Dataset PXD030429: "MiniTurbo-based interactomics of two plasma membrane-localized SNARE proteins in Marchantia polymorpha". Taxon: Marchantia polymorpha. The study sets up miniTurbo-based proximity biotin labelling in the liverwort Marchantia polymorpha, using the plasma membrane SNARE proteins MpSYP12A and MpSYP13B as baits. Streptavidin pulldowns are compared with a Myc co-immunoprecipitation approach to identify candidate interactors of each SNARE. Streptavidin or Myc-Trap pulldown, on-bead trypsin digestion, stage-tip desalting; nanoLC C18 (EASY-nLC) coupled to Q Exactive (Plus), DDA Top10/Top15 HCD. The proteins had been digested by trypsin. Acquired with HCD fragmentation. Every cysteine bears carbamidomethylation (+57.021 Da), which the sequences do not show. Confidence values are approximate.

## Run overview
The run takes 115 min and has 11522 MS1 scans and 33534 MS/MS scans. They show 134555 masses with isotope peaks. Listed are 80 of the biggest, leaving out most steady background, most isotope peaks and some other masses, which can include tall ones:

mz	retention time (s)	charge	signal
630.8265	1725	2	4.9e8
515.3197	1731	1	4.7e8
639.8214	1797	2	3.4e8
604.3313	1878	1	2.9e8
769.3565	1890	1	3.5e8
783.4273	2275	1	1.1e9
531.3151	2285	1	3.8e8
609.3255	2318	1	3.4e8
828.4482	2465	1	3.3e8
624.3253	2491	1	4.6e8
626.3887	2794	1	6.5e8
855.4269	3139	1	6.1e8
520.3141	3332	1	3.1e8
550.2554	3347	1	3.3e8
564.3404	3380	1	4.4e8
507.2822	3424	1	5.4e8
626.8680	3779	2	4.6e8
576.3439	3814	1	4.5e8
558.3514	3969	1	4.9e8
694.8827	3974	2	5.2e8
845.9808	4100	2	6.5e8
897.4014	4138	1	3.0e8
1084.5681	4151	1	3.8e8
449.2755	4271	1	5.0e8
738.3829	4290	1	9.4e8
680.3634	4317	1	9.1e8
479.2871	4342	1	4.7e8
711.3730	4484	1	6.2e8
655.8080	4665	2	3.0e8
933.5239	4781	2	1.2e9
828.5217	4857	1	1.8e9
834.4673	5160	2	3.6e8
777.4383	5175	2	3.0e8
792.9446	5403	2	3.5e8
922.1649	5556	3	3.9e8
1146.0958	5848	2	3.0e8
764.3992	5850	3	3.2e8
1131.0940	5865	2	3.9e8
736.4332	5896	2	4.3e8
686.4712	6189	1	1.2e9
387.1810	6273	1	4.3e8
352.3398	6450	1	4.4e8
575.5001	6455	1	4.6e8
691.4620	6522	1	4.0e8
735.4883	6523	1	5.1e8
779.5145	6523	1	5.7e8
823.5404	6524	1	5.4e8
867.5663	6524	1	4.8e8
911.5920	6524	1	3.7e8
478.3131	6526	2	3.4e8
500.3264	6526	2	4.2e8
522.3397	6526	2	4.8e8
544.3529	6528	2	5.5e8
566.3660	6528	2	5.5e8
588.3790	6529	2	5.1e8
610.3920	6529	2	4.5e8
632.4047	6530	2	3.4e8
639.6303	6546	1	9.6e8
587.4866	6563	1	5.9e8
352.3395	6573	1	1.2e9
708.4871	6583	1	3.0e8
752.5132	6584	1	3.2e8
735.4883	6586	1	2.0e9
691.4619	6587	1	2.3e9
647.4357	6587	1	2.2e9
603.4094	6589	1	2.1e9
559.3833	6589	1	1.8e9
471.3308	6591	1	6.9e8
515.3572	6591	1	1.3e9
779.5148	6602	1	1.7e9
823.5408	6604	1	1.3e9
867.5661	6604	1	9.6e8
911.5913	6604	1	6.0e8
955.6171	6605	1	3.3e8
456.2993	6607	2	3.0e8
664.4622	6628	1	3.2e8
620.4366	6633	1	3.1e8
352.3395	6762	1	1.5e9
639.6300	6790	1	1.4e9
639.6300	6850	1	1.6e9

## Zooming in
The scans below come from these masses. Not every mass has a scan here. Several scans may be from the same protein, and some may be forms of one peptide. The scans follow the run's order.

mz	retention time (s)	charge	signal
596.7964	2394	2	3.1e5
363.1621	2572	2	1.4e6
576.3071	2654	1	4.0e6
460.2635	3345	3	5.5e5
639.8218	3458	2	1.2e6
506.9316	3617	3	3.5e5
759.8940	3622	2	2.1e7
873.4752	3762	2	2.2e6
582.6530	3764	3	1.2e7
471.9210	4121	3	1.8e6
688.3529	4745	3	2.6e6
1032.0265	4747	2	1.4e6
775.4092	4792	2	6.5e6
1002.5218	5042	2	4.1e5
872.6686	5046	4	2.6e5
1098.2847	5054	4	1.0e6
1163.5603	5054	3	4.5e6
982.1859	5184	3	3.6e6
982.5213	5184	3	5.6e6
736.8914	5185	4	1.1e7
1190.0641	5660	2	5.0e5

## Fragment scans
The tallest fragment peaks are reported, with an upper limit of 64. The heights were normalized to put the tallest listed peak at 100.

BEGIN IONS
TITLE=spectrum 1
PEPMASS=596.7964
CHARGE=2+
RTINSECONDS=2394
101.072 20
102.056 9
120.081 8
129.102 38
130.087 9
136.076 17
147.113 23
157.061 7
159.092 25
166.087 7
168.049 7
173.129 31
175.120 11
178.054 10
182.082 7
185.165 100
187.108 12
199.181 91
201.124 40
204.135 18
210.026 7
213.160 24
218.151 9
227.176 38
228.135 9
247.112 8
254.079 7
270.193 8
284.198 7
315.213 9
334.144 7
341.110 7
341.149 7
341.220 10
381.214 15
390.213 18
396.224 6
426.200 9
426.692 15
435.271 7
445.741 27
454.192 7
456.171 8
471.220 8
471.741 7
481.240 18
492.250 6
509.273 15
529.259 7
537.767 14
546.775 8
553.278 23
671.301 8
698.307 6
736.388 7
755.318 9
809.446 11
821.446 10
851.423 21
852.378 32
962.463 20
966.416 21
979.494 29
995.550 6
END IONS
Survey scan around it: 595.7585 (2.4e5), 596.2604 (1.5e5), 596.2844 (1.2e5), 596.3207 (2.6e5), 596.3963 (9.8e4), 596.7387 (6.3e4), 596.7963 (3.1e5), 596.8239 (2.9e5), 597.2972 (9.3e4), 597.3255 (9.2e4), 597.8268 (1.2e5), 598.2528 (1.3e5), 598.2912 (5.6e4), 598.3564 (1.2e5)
Annotation: 136.076: imm Y, 182.082: y1, 199.181: a2, 227.176: b2, 341.149: internal-PGAD, 341.220: b3, 426.692: y8 2+, 456.171: internal-PGADD, 698.307: y6, 755.318: y7, 852.378: y8, 966.416: y9
ID: IINPGADDSKY
How sure: 0.99
Other possibilities: none found
Protein: AAA+ ATPase domain-containing protein (AXG93_4324s1190, A0A176W1N3)

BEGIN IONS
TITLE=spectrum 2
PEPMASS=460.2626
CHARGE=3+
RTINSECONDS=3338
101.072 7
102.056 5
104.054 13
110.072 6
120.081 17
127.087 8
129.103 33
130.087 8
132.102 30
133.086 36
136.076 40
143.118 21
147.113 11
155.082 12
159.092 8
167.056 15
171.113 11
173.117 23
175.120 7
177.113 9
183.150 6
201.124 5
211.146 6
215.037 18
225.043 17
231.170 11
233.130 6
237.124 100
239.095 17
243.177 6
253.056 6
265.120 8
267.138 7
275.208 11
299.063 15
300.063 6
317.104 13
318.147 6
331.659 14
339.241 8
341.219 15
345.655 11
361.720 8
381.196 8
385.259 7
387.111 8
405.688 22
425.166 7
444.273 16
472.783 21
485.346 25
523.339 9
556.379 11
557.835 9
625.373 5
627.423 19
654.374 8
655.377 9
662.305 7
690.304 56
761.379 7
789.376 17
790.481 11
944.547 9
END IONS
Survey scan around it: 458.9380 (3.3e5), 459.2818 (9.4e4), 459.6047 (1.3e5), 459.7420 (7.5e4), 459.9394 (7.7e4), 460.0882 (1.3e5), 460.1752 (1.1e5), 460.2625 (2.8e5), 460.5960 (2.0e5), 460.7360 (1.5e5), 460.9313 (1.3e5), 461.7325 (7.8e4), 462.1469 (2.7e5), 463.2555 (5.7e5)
Annotation: 129.103: y1-H2O, 130.087: y1-NH3, 136.076: imm Y, 147.113: y1, 237.124: a2, 243.177: y4 2+, 265.120: b2, 275.208: y2, 318.147: internal-GPY, 339.241: internal-PIK, 444.273: y8 2+, 472.783: y9 2+, 485.346: y4, 556.379: y5, 557.835: y11 2+, 627.423: y6, 790.481: y7, 944.547: y9
ID: TYGLGPYAAPIKK
How sure: 0.99
Other possibilities: none found
Protein: AAA+ ATPase domain-containing protein (AXG93_4324s1190, A0A176W1N3)

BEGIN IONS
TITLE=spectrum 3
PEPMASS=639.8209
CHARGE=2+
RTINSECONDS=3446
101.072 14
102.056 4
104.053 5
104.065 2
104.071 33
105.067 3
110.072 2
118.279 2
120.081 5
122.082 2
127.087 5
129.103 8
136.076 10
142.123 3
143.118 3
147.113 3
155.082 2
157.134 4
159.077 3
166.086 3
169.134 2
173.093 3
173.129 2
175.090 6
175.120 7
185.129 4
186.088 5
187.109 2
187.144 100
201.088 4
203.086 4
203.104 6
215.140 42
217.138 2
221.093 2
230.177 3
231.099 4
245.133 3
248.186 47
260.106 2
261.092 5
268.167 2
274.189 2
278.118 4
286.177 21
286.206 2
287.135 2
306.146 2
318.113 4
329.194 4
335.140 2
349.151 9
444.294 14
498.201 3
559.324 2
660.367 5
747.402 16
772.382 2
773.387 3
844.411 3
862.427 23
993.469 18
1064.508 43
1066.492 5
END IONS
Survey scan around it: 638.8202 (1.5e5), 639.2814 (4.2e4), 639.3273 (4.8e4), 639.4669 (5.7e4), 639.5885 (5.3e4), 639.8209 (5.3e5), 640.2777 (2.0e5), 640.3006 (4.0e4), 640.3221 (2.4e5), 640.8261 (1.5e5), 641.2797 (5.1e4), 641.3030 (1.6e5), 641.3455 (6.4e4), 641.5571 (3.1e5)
Annotation: 104.053: imm M, 157.134: internal-IA-CO, 175.090: internal-AM-CO, 175.120: y1, 185.129: internal-IA, 187.144: a2, 203.086: internal-AM, 215.140: b2, 268.167: b3-H2O, 274.189: y2, 286.177: b3, 318.113: internal-AMD, 444.294: y4, 559.324: y5, 660.367: y6, 747.402: y7, 844.411: y8-H2O, 862.427: y8, 993.469: y9, 1064.508: y10
ID: TIAMDSTDGLVR
How sure: 0.99
Other possibilities: none found
Protein: ATP synthase subunit beta (AXG93_1502s1050, A0A176WFE7)

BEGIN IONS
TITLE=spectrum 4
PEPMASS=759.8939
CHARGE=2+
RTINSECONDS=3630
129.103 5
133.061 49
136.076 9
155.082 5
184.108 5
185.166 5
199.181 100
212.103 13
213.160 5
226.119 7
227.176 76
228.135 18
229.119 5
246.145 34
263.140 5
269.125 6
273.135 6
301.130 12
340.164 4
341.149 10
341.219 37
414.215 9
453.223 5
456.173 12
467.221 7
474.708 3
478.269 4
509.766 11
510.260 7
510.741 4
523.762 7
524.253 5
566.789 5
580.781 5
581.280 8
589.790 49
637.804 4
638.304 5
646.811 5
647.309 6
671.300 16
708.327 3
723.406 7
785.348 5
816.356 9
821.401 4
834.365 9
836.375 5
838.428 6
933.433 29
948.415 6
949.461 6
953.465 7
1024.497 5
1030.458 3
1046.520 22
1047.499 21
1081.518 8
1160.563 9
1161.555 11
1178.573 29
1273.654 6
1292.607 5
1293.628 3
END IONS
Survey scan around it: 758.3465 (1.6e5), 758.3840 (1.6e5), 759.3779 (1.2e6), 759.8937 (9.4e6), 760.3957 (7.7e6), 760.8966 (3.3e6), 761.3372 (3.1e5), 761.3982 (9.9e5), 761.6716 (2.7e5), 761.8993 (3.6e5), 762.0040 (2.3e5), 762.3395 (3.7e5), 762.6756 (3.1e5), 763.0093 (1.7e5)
Relative to scan 1, the neutral mass is about 326.20 Da heavier. Shared peaks include scan 1's b2 and b3. Moved by the same mass, divided by the ion's charge: scan 1's y6 to 1024.497 (y9 here), y7 to 1081.518 (y10 here), y8 to 1178.573 (y11 here), y8 2+ to 589.790 (y11 2+ here), y9 to 1292.607 (y12 here).
Annotation: 133.061: y1, 136.076: imm Y, 155.082: internal-PG, 184.108: internal-NP-CO, 185.166: internal-VI-CO, 199.181: a2, 212.103: internal-NP, 213.160: internal-VI, 226.119: internal-PGA, 227.176: b2, 228.135: y2-H2O, 229.119: y2-NH3, 246.145: y2, 263.140: internal-YV, 269.125: internal-NPG, 340.164: internal-NPGA, 341.149: internal-PGAD, 341.219: b3, 456.173: internal-PGADD, 478.269: b5-NH3, 580.781: y11-H2O 2+, 581.280: y11-NH3 2+, 589.790: y11 2+, 637.804: y12-H2O 2+, 638.304: y12-NH3 2+, 646.811: y12 2+, 647.309: y12 2+ M+1, 723.406: y6, 821.401: y7-NH3, 838.428: y7, 953.465: y8, 1024.497: y9, 1081.518: y10, 1160.563: y11-H2O, 1161.555: y11-NH3, 1178.573: y11, 1273.654: b12, 1292.607: y12
ID: IINPGADDSKYVIN
How sure: 0.99
Other possibilities: none found
Protein: AAA+ ATPase domain-containing protein (AXG93_4324s1190, A0A176W1N3)

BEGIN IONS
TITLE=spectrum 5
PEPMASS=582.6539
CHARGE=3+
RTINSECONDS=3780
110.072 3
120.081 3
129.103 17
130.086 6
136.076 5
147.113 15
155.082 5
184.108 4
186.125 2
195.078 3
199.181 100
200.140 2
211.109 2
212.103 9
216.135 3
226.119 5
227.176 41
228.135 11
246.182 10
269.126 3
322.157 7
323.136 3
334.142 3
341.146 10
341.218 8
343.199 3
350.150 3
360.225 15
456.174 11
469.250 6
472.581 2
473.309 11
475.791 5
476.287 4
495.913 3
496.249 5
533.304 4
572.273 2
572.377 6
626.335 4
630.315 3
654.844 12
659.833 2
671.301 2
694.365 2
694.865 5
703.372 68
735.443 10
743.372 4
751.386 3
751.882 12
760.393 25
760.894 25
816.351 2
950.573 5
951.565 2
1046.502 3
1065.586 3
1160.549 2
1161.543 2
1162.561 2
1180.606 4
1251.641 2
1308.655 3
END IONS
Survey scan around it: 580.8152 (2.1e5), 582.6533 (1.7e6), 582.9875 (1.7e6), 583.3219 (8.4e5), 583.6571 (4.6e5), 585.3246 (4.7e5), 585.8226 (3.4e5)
Relative to scan 4, this peptide measures about 227.17 Da heavier. Shared peaks include scan 4's b2 and b3. Shifted by that mass, divided by the ion's charge: that scan's y1 to 360.225 (y3 here), y2 to 473.309 (y4 here), y6 to 950.573 (y8 here), y7 to 1065.586 (y9 here), y11 2+ to 703.372 (y13 2+ here).
Annotation: 129.103: y1-H2O, 130.086: y1-NH3, 136.076: imm Y, 147.113: y1, 155.082: internal-PG, 184.108: internal-NP-CO, 199.181: a2, 200.140: internal-IN-CO, 212.103: internal-NP, 216.135: internal-SK, 226.119: internal-PGA, 227.176: b2, 228.135: internal-IN, 246.182: y2, 269.126: internal-NPG, 341.146: internal-PGAD, 341.218: b3, 343.199: y3-NH3, 360.225: y3, 456.174: internal-PGADD, 469.250: y13 3+, 473.309: y4, 475.791: y8 2+, 533.304: y9 2+, 572.377: y5, 626.335: y11 2+, 654.844: y12 2+, 694.365: y13-H2O 2+, 694.865: y13-NH3 2+, 703.372: y13 2+, 735.443: y6, 751.386: y14-H2O 2+, 751.882: y14-NH3 2+, 760.393: y14 2+, 760.894: y14 2+ M+1, 950.573: y8, 1065.586: y9
ID: IINPGADDSKYVINVK
How sure: 0.99
Other possibilities: none found
Protein: AAA+ ATPase domain-containing protein (AXG93_4324s1190, A0A176W1N3)

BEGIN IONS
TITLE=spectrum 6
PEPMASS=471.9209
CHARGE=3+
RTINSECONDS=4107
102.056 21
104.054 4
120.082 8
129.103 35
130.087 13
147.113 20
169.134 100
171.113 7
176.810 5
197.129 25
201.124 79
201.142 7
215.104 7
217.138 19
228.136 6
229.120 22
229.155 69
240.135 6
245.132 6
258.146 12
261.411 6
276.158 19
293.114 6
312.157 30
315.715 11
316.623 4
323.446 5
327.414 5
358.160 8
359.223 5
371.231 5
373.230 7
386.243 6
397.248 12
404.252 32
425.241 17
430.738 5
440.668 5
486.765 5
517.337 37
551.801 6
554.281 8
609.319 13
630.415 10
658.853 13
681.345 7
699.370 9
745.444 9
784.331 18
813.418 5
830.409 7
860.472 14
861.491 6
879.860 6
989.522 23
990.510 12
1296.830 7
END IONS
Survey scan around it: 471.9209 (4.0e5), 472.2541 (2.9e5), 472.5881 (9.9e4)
Annotation: 102.056: imm E, 129.103: y1-H2O, 130.087: y1-NH3, 147.113: y1, 169.134: a2, 197.129: b2, 201.124: internal-DI-CO, 215.104: internal-VD, 229.120: internal-DI, 258.146: y2-H2O, 276.158: y2, 312.157: b3, 315.715: y5 2+, 358.160: internal-DIE, 371.231: internal-LKE, 373.230: y6 2+, 386.243: y3-H2O, 397.248: a4, 404.252: y3, 425.241: b4, 430.738: y7 2+, 517.337: y4, 551.801: y9 2+, 554.281: b5, 609.319: y10 2+, 630.415: y5, 658.853: y11 2+, 745.444: y6, 784.331: b7, 860.472: y7, 989.522: y8
ID: PVDIEDDLLKEK
How sure: 0.99
Other possibilities: none found
Protein: AAA+ ATPase domain-containing protein (AXG93_4324s1190, A0A176W1N3)

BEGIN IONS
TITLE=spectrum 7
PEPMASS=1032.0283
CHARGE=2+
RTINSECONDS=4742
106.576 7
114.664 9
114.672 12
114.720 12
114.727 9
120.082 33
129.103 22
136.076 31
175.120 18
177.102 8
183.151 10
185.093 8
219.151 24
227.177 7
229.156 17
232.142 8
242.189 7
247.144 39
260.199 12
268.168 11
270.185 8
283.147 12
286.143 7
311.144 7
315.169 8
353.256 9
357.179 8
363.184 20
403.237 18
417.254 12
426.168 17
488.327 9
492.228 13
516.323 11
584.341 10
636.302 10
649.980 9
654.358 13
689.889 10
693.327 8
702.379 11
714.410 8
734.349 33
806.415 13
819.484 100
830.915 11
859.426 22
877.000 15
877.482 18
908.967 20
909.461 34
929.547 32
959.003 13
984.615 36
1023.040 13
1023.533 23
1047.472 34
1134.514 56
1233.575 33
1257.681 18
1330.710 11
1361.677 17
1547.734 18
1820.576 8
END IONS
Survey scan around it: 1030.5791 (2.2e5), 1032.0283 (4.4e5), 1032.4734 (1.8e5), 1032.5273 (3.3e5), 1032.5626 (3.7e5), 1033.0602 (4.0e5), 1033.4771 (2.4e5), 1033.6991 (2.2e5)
Annotation: 120.082: imm F, 175.120: y1, 185.093: internal-SP, 219.151: a2, 247.144: b2, 315.169: internal-GEK, 357.179: internal-GLGE, 363.184: y3, 403.237: b4, 488.327: a5, 492.228: y4, 516.323: b5, 702.379: b7, 734.349: y6, 830.915: y15 2+, 859.426: y16 2+, 908.967: y17 2+, 909.461: y17 2+ M+1, 929.547: b9, 1023.040: p-H2O 2+, 1023.533: p-NH3 2+, 1047.472: y9, 1134.514: y10, 1233.575: y11, 1361.677: y12, 1547.734: y14
ID: FVVGLGEKVSPTDIEEGMR
How sure: 0.99
Other possibilities: none found
Protein: AAA+ ATPase domain-containing protein (AXG93_4324s1190, A0A176W1N3)

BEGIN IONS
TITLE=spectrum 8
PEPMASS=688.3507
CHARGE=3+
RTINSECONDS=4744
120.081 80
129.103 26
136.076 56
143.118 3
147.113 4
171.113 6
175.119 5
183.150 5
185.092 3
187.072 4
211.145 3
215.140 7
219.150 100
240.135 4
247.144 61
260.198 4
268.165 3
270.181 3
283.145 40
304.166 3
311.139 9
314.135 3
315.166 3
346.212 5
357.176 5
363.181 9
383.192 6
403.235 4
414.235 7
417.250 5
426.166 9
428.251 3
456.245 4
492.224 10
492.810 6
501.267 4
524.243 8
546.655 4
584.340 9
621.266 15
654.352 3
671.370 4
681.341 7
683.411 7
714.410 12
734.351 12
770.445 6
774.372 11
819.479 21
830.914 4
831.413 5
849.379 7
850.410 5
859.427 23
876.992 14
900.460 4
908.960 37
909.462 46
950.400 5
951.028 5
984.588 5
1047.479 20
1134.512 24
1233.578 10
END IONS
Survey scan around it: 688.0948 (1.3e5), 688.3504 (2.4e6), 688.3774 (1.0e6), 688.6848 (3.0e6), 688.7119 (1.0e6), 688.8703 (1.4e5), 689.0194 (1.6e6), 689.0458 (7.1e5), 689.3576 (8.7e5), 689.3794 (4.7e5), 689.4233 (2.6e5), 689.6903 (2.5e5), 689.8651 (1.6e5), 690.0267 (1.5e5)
Same neutral mass as scan 7, in a different charge state and at about the same time. The peaks in common include scan 7's y4, y6, y9, y10, y11, y15 2+, y16 2+ and y17 2+.
Annotation: 120.081: imm F, 143.118: internal-GL-CO, 171.113: internal-GL, 175.119: y1, 185.092: internal-SP, 187.072: internal-GE, 219.150: a2, 247.144: b2, 270.181: internal-VGL, 311.139: y5 2+, 314.135: internal-PTD, 315.166: internal-GEK, 346.212: b3, 357.176: internal-GLGE, 363.181: y3, 403.235: b4, 414.235: internal-GEKV, 428.251: internal-LGEK, 492.224: y4, 524.243: y9 2+, 621.266: y5, 681.341: y12 2+, 734.351: y6, 774.372: y14 2+, 830.914: y15 2+, 831.413: y15 2+ M+1, 849.379: y7, 859.427: y16 2+, 908.960: y17 2+, 909.462: y17 2+ M+1, 1047.479: y9, 1134.512: y10, 1233.578: y11
ID: FVVGLGEKVSPTDIEEGMR
How sure: 0.90
Other possibilities: none found
Protein: AAA+ ATPase domain-containing protein (AXG93_4324s1190, A0A176W1N3)

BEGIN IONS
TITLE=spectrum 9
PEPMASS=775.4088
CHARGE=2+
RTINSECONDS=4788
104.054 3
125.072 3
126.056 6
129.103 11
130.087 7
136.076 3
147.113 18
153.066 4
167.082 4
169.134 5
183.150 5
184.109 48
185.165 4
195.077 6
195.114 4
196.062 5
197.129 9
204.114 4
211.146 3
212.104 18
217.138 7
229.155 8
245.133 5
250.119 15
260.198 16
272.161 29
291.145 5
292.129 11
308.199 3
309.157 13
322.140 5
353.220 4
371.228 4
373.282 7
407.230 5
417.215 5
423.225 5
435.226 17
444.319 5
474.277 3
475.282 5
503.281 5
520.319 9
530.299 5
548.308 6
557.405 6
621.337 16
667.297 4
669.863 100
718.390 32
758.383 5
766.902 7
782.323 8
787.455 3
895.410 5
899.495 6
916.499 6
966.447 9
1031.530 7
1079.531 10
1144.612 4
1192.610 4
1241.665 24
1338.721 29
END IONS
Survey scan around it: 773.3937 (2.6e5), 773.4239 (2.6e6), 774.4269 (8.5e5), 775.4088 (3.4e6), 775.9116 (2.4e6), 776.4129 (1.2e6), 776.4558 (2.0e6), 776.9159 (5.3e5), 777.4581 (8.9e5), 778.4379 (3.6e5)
Annotation: 129.103: y1-H2O, 130.087: y1-NH3, 147.113: y1, 183.150: internal-PL-CO, 184.109: a2, 195.077: b2-NH3, 195.114: internal-PP, 211.146: internal-PL, 212.104: b2, 260.198: y2, 291.145: b3-H2O, 292.129: b3-NH3, 308.199: internal-PPL, 309.157: b3, 373.282: y3, 423.225: internal-PPLD, 444.319: y4, 557.405: y5, 621.337: y11 2+, 667.297: internal-PPLDED, 669.863: y12 2+, 718.390: y13 2+, 766.902: p-NH3 2+, 787.455: y7, 916.499: y8, 1031.530: y9, 1144.612: y10, 1241.665: y11, 1338.721: y12
ID: NPPPLDEDDIALLK
How sure: 0.99
Other possibilities: none found
Protein: AAA+ ATPase domain-containing protein (AXG93_4324s1190, A0A176W1N3)

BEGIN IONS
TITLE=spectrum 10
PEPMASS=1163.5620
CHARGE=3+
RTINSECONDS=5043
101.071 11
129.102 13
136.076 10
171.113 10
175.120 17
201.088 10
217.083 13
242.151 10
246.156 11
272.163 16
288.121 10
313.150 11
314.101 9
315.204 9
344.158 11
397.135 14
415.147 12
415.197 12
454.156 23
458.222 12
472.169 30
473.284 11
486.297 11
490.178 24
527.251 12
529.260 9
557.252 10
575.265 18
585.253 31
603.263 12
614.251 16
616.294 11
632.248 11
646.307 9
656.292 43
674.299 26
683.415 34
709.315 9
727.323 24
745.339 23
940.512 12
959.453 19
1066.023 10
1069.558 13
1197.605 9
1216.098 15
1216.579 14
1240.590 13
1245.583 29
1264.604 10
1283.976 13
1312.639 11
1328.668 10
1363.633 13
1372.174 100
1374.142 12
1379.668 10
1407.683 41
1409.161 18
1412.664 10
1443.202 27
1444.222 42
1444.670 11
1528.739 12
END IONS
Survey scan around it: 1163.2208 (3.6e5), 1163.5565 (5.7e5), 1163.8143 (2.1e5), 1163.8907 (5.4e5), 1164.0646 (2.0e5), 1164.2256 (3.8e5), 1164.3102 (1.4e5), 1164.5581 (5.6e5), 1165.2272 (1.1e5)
Annotation: 101.071: imm Q, 171.113: internal-GL, 175.120: y1, 217.083: b2, 242.151: internal-LQ, 246.156: y2, 272.163: internal-TGL, 313.150: internal-PSQ, 314.101: b3-H2O, 415.147: b4-H2O, 415.197: internal-WDL, 472.169: b5-H2O, 473.284: y4, 490.178: b5, 575.265: a6, 585.253: b6-H2O, 603.263: b6, 646.307: a7, 656.292: b7-H2O, 674.299: b7, 683.415: y6, 727.323: b8-H2O, 745.339: b8, 940.512: y8, 959.453: y16 2+, 1069.558: y9, 1197.605: y10, 1216.098: y20 2+, 1328.668: y11, 1363.633: y23-NH3 2+, 1372.174: y23 2+, 1407.683: y24 2+, 1443.202: y25 2+
ID: ESDTGLAAPSQWDLVSDKQMMQEEQPLQVAR selected as M+1
How sure: 0.90
Other possibilities: none found
Protein: AAA+ ATPase domain-containing protein (AXG93_4324s1190, A0A176W1N3)

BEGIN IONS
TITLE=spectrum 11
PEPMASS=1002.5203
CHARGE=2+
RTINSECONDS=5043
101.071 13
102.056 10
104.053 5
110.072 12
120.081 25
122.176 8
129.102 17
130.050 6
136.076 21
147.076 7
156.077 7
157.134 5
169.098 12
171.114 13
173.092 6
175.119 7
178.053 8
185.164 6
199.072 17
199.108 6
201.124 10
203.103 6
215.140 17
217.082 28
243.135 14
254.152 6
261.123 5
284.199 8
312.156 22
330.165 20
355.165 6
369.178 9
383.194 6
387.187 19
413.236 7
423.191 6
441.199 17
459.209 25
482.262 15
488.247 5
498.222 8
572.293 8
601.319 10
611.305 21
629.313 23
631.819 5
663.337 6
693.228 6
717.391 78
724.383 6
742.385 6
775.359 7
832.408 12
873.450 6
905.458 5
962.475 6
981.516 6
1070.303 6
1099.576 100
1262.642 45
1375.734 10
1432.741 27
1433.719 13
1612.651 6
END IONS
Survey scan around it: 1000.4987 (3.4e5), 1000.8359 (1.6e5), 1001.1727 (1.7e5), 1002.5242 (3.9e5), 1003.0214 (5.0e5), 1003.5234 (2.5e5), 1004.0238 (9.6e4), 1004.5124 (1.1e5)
Annotation: 102.056: a1, 136.076: imm Y, 169.098: internal-PA, 171.114: internal-IG, 175.119: y1, 199.072: internal-SE-H2O, 201.124: internal-IS, 215.140: a2, 217.082: internal-SE, 243.135: b2, 261.123: internal-YP, 284.199: internal-IGI, 312.156: b3-H2O, 330.165: b3, 383.194: internal-PAVD, 387.187: internal-SEIG, 413.236: internal-EIGI, 441.199: b4-H2O, 459.209: b4, 572.293: b5, 601.319: a6, 611.305: b6-H2O, 629.313: b6, 631.819: y12 2+, 717.391: y7, 724.383: b7-H2O, 742.385: b7, 832.408: y8, 905.458: b8, 1099.576: y11, 1262.642: y12, 1375.734: y13, 1432.741: y14
ID: EISEIGIYPAVDPLGSTSR
How sure: 0.99
Other possibilities: none found
Protein: ATP synthase subunit beta (AXG93_1502s1050, A0A176WFE7)

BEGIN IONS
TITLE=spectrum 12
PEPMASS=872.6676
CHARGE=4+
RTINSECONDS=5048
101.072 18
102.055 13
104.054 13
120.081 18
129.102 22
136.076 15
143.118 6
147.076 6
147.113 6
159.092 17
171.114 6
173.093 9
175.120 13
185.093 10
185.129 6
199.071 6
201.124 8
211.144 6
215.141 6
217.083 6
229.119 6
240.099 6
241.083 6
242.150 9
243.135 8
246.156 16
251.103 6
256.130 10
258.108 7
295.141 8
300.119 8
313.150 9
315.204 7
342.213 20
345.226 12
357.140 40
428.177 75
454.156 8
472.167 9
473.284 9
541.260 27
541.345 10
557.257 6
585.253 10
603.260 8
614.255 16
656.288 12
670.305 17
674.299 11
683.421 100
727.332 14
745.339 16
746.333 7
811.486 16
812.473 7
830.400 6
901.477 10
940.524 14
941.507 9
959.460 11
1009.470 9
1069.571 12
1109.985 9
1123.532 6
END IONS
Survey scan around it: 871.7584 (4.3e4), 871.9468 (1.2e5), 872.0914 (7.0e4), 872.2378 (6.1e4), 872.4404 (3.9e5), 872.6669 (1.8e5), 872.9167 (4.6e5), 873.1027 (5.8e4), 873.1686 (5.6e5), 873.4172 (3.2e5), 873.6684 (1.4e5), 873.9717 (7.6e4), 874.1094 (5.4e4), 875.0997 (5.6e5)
Annotation: 101.072: imm Q, 102.055: a1, 104.054: imm M, 143.118: internal-GL-CO, 159.092: imm W, 171.114: internal-GL, 175.120: y1, 185.093: internal-PS, 185.129: internal-LA, 199.071: b2-H2O, 201.124: internal-DL-CO, 211.144: internal-PL, 217.083: b2, 229.119: internal-DL, 240.099: internal-QE-H2O, 242.150: internal-LQ, 246.156: y2, 256.130: internal-APS, 258.108: internal-QE, 295.141: internal-PSQ-H2O, 313.150: internal-PSQ, 342.213: y6 2+, 345.226: y3, 472.167: b5-H2O, 473.284: y4, 585.253: b6-H2O, 603.260: b6, 614.255: internal-PSQWD, 656.288: b7-H2O, 674.299: b7, 683.421: y6, 727.332: b8-H2O, 745.339: b8, 811.486: y7, 940.524: y8, 959.460: y16 2+, 1069.571: y9
ID: ESDTGLAAPSQWDLVSDKQMMQEEQPLQVAR
How sure: 0.90
Other possibilities: none found
Protein: AAA+ ATPase domain-containing protein (AXG93_4324s1190, A0A176W1N3)

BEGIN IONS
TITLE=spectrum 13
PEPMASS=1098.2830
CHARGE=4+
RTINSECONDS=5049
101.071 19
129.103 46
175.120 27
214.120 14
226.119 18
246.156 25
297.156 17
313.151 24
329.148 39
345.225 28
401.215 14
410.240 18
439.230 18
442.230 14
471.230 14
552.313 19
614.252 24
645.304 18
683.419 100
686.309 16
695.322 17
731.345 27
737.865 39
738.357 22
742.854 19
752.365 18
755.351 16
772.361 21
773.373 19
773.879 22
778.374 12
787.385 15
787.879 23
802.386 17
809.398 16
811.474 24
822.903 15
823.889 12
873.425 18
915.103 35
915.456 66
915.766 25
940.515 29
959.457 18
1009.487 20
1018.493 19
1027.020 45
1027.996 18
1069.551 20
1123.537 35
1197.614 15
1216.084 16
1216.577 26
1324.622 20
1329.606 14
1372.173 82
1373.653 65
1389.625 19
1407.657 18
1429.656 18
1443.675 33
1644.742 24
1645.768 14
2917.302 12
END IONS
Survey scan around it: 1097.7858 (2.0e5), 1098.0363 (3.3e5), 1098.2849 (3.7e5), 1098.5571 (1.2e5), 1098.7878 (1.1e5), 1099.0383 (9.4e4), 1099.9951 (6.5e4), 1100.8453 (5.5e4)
Annotation: 101.071: imm Q, 175.120: y1, 214.120: b2, 226.119: internal-QP, 246.156: y2, 313.151: internal-PSQ, 329.148: b3, 345.225: y3, 442.230: b4, 614.252: internal-PSQWD, 683.419: y6, 686.309: b13-H2O 2+, 695.322: b13 2+, 742.854: b14-H2O 2+, 755.351: b7-NH3, 772.361: b7, 778.374: b15-H2O 2+, 787.385: b15 2+, 787.879: b15 2+ M+1, 811.474: y7, 822.903: b16 2+, 915.103: y23 3+, 940.515: y8, 959.457: y16 2+, 1069.551: y9, 1197.614: y10, 1216.084: y20 2+, 1216.577: y20 2+ M+1, 1372.173: y23 2+, 1389.625: b13, 1407.657: y24 2+
ID: VNDLCGIKESDTGLAAPSQWDLVSDKQMMQEEQPLQVAR selected as M+3
How sure: 0.90
Other possibilities: none found
Protein: AAA+ ATPase domain-containing protein (AXG93_4324s1190, A0A176W1N3)

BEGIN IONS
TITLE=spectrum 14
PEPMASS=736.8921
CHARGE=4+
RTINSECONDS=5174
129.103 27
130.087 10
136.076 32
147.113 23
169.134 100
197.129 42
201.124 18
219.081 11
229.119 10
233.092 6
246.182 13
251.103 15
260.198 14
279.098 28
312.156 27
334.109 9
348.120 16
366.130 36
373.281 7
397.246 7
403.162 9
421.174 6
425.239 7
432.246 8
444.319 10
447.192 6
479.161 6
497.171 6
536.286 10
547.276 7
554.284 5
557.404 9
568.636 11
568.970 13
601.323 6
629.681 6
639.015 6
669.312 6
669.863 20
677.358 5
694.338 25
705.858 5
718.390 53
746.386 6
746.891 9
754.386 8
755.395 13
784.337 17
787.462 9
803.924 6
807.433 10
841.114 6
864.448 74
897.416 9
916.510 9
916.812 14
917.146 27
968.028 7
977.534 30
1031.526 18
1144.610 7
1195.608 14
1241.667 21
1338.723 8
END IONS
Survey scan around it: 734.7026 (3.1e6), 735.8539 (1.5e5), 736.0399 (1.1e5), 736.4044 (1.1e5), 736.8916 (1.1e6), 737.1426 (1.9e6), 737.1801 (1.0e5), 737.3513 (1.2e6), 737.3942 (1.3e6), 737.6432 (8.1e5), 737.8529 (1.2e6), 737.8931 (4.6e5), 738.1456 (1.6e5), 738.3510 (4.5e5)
Relative to scan 9, the neutral mass is about 1394.74 Da heavier. Recurring here: scan 9's y7, y8, y9, y10, y11, y12, y12 2+ and y13 2+.
Annotation: 129.103: y1-H2O, 130.087: y1-NH3, 147.113: y1, 169.134: a2, 197.129: b2, 201.124: internal-DI-CO, 229.119: internal-DI, 260.198: y2, 312.156: b3, 373.281: y3, 397.246: a4, 425.239: b4, 444.319: y4, 536.286: b14 3+, 554.284: b5, 557.404: y5, 568.636: b15 3+, 568.970: b15 3+ M+1, 669.312: b6, 669.863: y12 2+, 718.390: y13 2+, 746.386: b13-H2O 2+, 746.891: b13-H2O 2+ M+1, 755.395: b13 2+, 784.337: b7, 787.462: y7, 803.924: b14 2+, 897.416: b8, 916.510: y8, 916.812: y24 3+, 917.146: y24 3+ M+1, 968.028: y17 2+, 1031.526: y9, 1144.610: y10, 1241.667: y11, 1338.723: y12
ID: PVDIEDDLLKEKNPPPLDEDDIALLK
How sure: 0.99
Other possibilities: none found
Protein: AAA+ ATPase domain-containing protein (AXG93_4324s1190, A0A176W1N3)

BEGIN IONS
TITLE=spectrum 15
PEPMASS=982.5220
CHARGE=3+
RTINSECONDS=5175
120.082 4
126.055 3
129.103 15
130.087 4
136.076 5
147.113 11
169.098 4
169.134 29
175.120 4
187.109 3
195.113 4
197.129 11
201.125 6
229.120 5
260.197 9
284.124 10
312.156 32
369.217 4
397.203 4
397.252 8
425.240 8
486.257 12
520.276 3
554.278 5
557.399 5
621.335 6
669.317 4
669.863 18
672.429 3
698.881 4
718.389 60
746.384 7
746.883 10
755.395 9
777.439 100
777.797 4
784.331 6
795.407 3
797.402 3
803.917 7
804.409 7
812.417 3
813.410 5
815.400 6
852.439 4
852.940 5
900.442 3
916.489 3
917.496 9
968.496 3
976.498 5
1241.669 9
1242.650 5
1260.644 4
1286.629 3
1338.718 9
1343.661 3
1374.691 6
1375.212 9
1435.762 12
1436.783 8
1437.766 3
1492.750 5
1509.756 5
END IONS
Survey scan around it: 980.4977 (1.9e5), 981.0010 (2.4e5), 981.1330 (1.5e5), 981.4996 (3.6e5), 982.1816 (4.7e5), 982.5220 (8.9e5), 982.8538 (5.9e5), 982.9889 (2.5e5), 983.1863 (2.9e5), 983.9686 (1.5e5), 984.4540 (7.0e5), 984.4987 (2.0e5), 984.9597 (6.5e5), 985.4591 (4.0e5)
Annotation: 129.103: y1-H2O, 130.087: y1-NH3, 147.113: y1, 169.134: a2, 195.113: internal-PP, 197.129: b2, 201.125: internal-DI-CO, 229.120: internal-DI, 260.197: y2, 312.156: b3, 425.240: b4, 520.276: internal-PPPLD, 554.278: b5, 557.399: y5, 621.335: y11 2+, 669.317: b6, 669.863: y12 2+, 672.429: y6, 718.389: y13 2+, 746.384: b13-H2O 2+, 746.883: b13-NH3 2+, 755.395: b13 2+, 784.331: b7, 795.407: b14-NH3 2+, 803.917: b14 2+, 852.439: b15 2+, 852.940: b15 2+ M+1, 916.489: y8, 917.496: y8 M+1, 976.498: p-NH3 3+, 1241.669: y11, 1260.644: y22 2+, 1286.629: b23 2+, 1338.718: y12, 1374.691: y24 2+, 1435.762: y13, 1492.750: b13-NH3, 1509.756: b13
ID: PVDIEDDLLKEKNPPPLDEDDIALLK selected as M+1
How sure: 0.99
Other possibilities: none found
Protein: AAA+ ATPase domain-containing protein (AXG93_4324s1190, A0A176W1N3)

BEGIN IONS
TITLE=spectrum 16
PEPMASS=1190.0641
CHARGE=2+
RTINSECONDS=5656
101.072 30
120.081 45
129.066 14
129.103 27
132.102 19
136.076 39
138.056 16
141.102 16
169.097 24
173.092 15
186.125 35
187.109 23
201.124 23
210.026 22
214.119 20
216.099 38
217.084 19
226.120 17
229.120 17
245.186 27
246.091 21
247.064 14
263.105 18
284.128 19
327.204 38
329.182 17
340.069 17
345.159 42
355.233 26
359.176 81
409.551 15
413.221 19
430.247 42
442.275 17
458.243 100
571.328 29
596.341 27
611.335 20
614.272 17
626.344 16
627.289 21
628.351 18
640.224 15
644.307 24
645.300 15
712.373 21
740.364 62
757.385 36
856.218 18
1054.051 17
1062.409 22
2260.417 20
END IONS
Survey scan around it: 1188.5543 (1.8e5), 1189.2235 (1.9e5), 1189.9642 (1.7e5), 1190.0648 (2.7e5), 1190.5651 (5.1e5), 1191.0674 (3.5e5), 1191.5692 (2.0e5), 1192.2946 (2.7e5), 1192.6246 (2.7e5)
Annotation: 101.072: imm Q, 120.081: imm F, 132.102: y1, 245.186: y2, 327.204: internal-NVI, 329.182: internal-SQL, 345.159: internal-MNV, 355.233: y3-H2O, 359.176: b3, 430.247: a4, 458.243: b4, 571.328: b5, 628.351: b6, 740.364: b7-NH3, 757.385: b7
ID: IMNVIGEPIDQCGEFDTSQLL
How sure: 0.90
Other possibilities: none found
Protein: ATP synthase subunit beta (AXG93_1502s1050, A0A176WFE7)

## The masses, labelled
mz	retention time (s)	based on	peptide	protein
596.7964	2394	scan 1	IINPGADDSKY	AAA+ ATPase domain-containing protein (A0A176W1N3)
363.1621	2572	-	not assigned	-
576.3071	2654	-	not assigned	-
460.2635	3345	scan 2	TYGLGPYAAPIKK	AAA+ ATPase domain-containing protein (A0A176W1N3)
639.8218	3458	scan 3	TIAMDSTDGLVR	ATP synthase subunit beta (A0A176WFE7)
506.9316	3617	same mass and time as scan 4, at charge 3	IINPGADDSKYVIN	AAA+ ATPase domain-containing protein (A0A176W1N3)
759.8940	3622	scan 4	IINPGADDSKYVIN	AAA+ ATPase domain-containing protein (A0A176W1N3)
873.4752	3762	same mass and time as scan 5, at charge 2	IINPGADDSKYVINVK	AAA+ ATPase domain-containing protein (A0A176W1N3)
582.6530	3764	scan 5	IINPGADDSKYVINVK	AAA+ ATPase domain-containing protein (A0A176W1N3)
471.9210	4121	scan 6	PVDIEDDLLKEK	AAA+ ATPase domain-containing protein (A0A176W1N3)
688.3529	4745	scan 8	FVVGLGEKVSPTDIEEGMR	AAA+ ATPase domain-containing protein (A0A176W1N3)
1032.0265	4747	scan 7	FVVGLGEKVSPTDIEEGMR	AAA+ ATPase domain-containing protein (A0A176W1N3)
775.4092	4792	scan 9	NPPPLDEDDIALLK	AAA+ ATPase domain-containing protein (A0A176W1N3)
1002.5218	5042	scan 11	EISEIGIYPAVDPLGSTSR	ATP synthase subunit beta (A0A176WFE7)
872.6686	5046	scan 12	ESDTGLAAPSQWDLVSDKQMMQEEQPLQVAR	AAA+ ATPase domain-containing protein (A0A176W1N3)
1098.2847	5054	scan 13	VNDLCGIKESDTGLAAPSQWDLVSDKQMMQEEQPLQVAR selected as M+3	AAA+ ATPase domain-containing protein (A0A176W1N3)
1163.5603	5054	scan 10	ESDTGLAAPSQWDLVSDKQMMQEEQPLQVAR selected as M+1	AAA+ ATPase domain-containing protein (A0A176W1N3)
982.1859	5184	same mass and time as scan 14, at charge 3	PVDIEDDLLKEKNPPPLDEDDIALLK	AAA+ ATPase domain-containing protein (A0A176W1N3)
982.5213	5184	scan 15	PVDIEDDLLKEKNPPPLDEDDIALLK selected as M+1	AAA+ ATPase domain-containing protein (A0A176W1N3)
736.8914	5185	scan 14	PVDIEDDLLKEKNPPPLDEDDIALLK	AAA+ ATPase domain-containing protein (A0A176W1N3)
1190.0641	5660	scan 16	IMNVIGEPIDQCGEFDTSQLL	ATP synthase subunit beta (A0A176WFE7)

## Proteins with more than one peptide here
- Scans 1, 2, 4, 5, 6, 7, 8, 9, 10, 12, 13, 14 and 15: 10 peptides of AAA+ ATPase domain-containing protein (AXG93_4324s1190, A0A176W1N3). These scans cover residues 2-40, 52-90, 94-109 and 114-132 of its 426 residues.
- Scans 3, 11 and 16: 3 peptides of ATP synthase subunit beta (AXG93_1502s1050, A0A176WFE7). These scans cover residues 139-150, 173-193 and 419-437 of its 562 residues.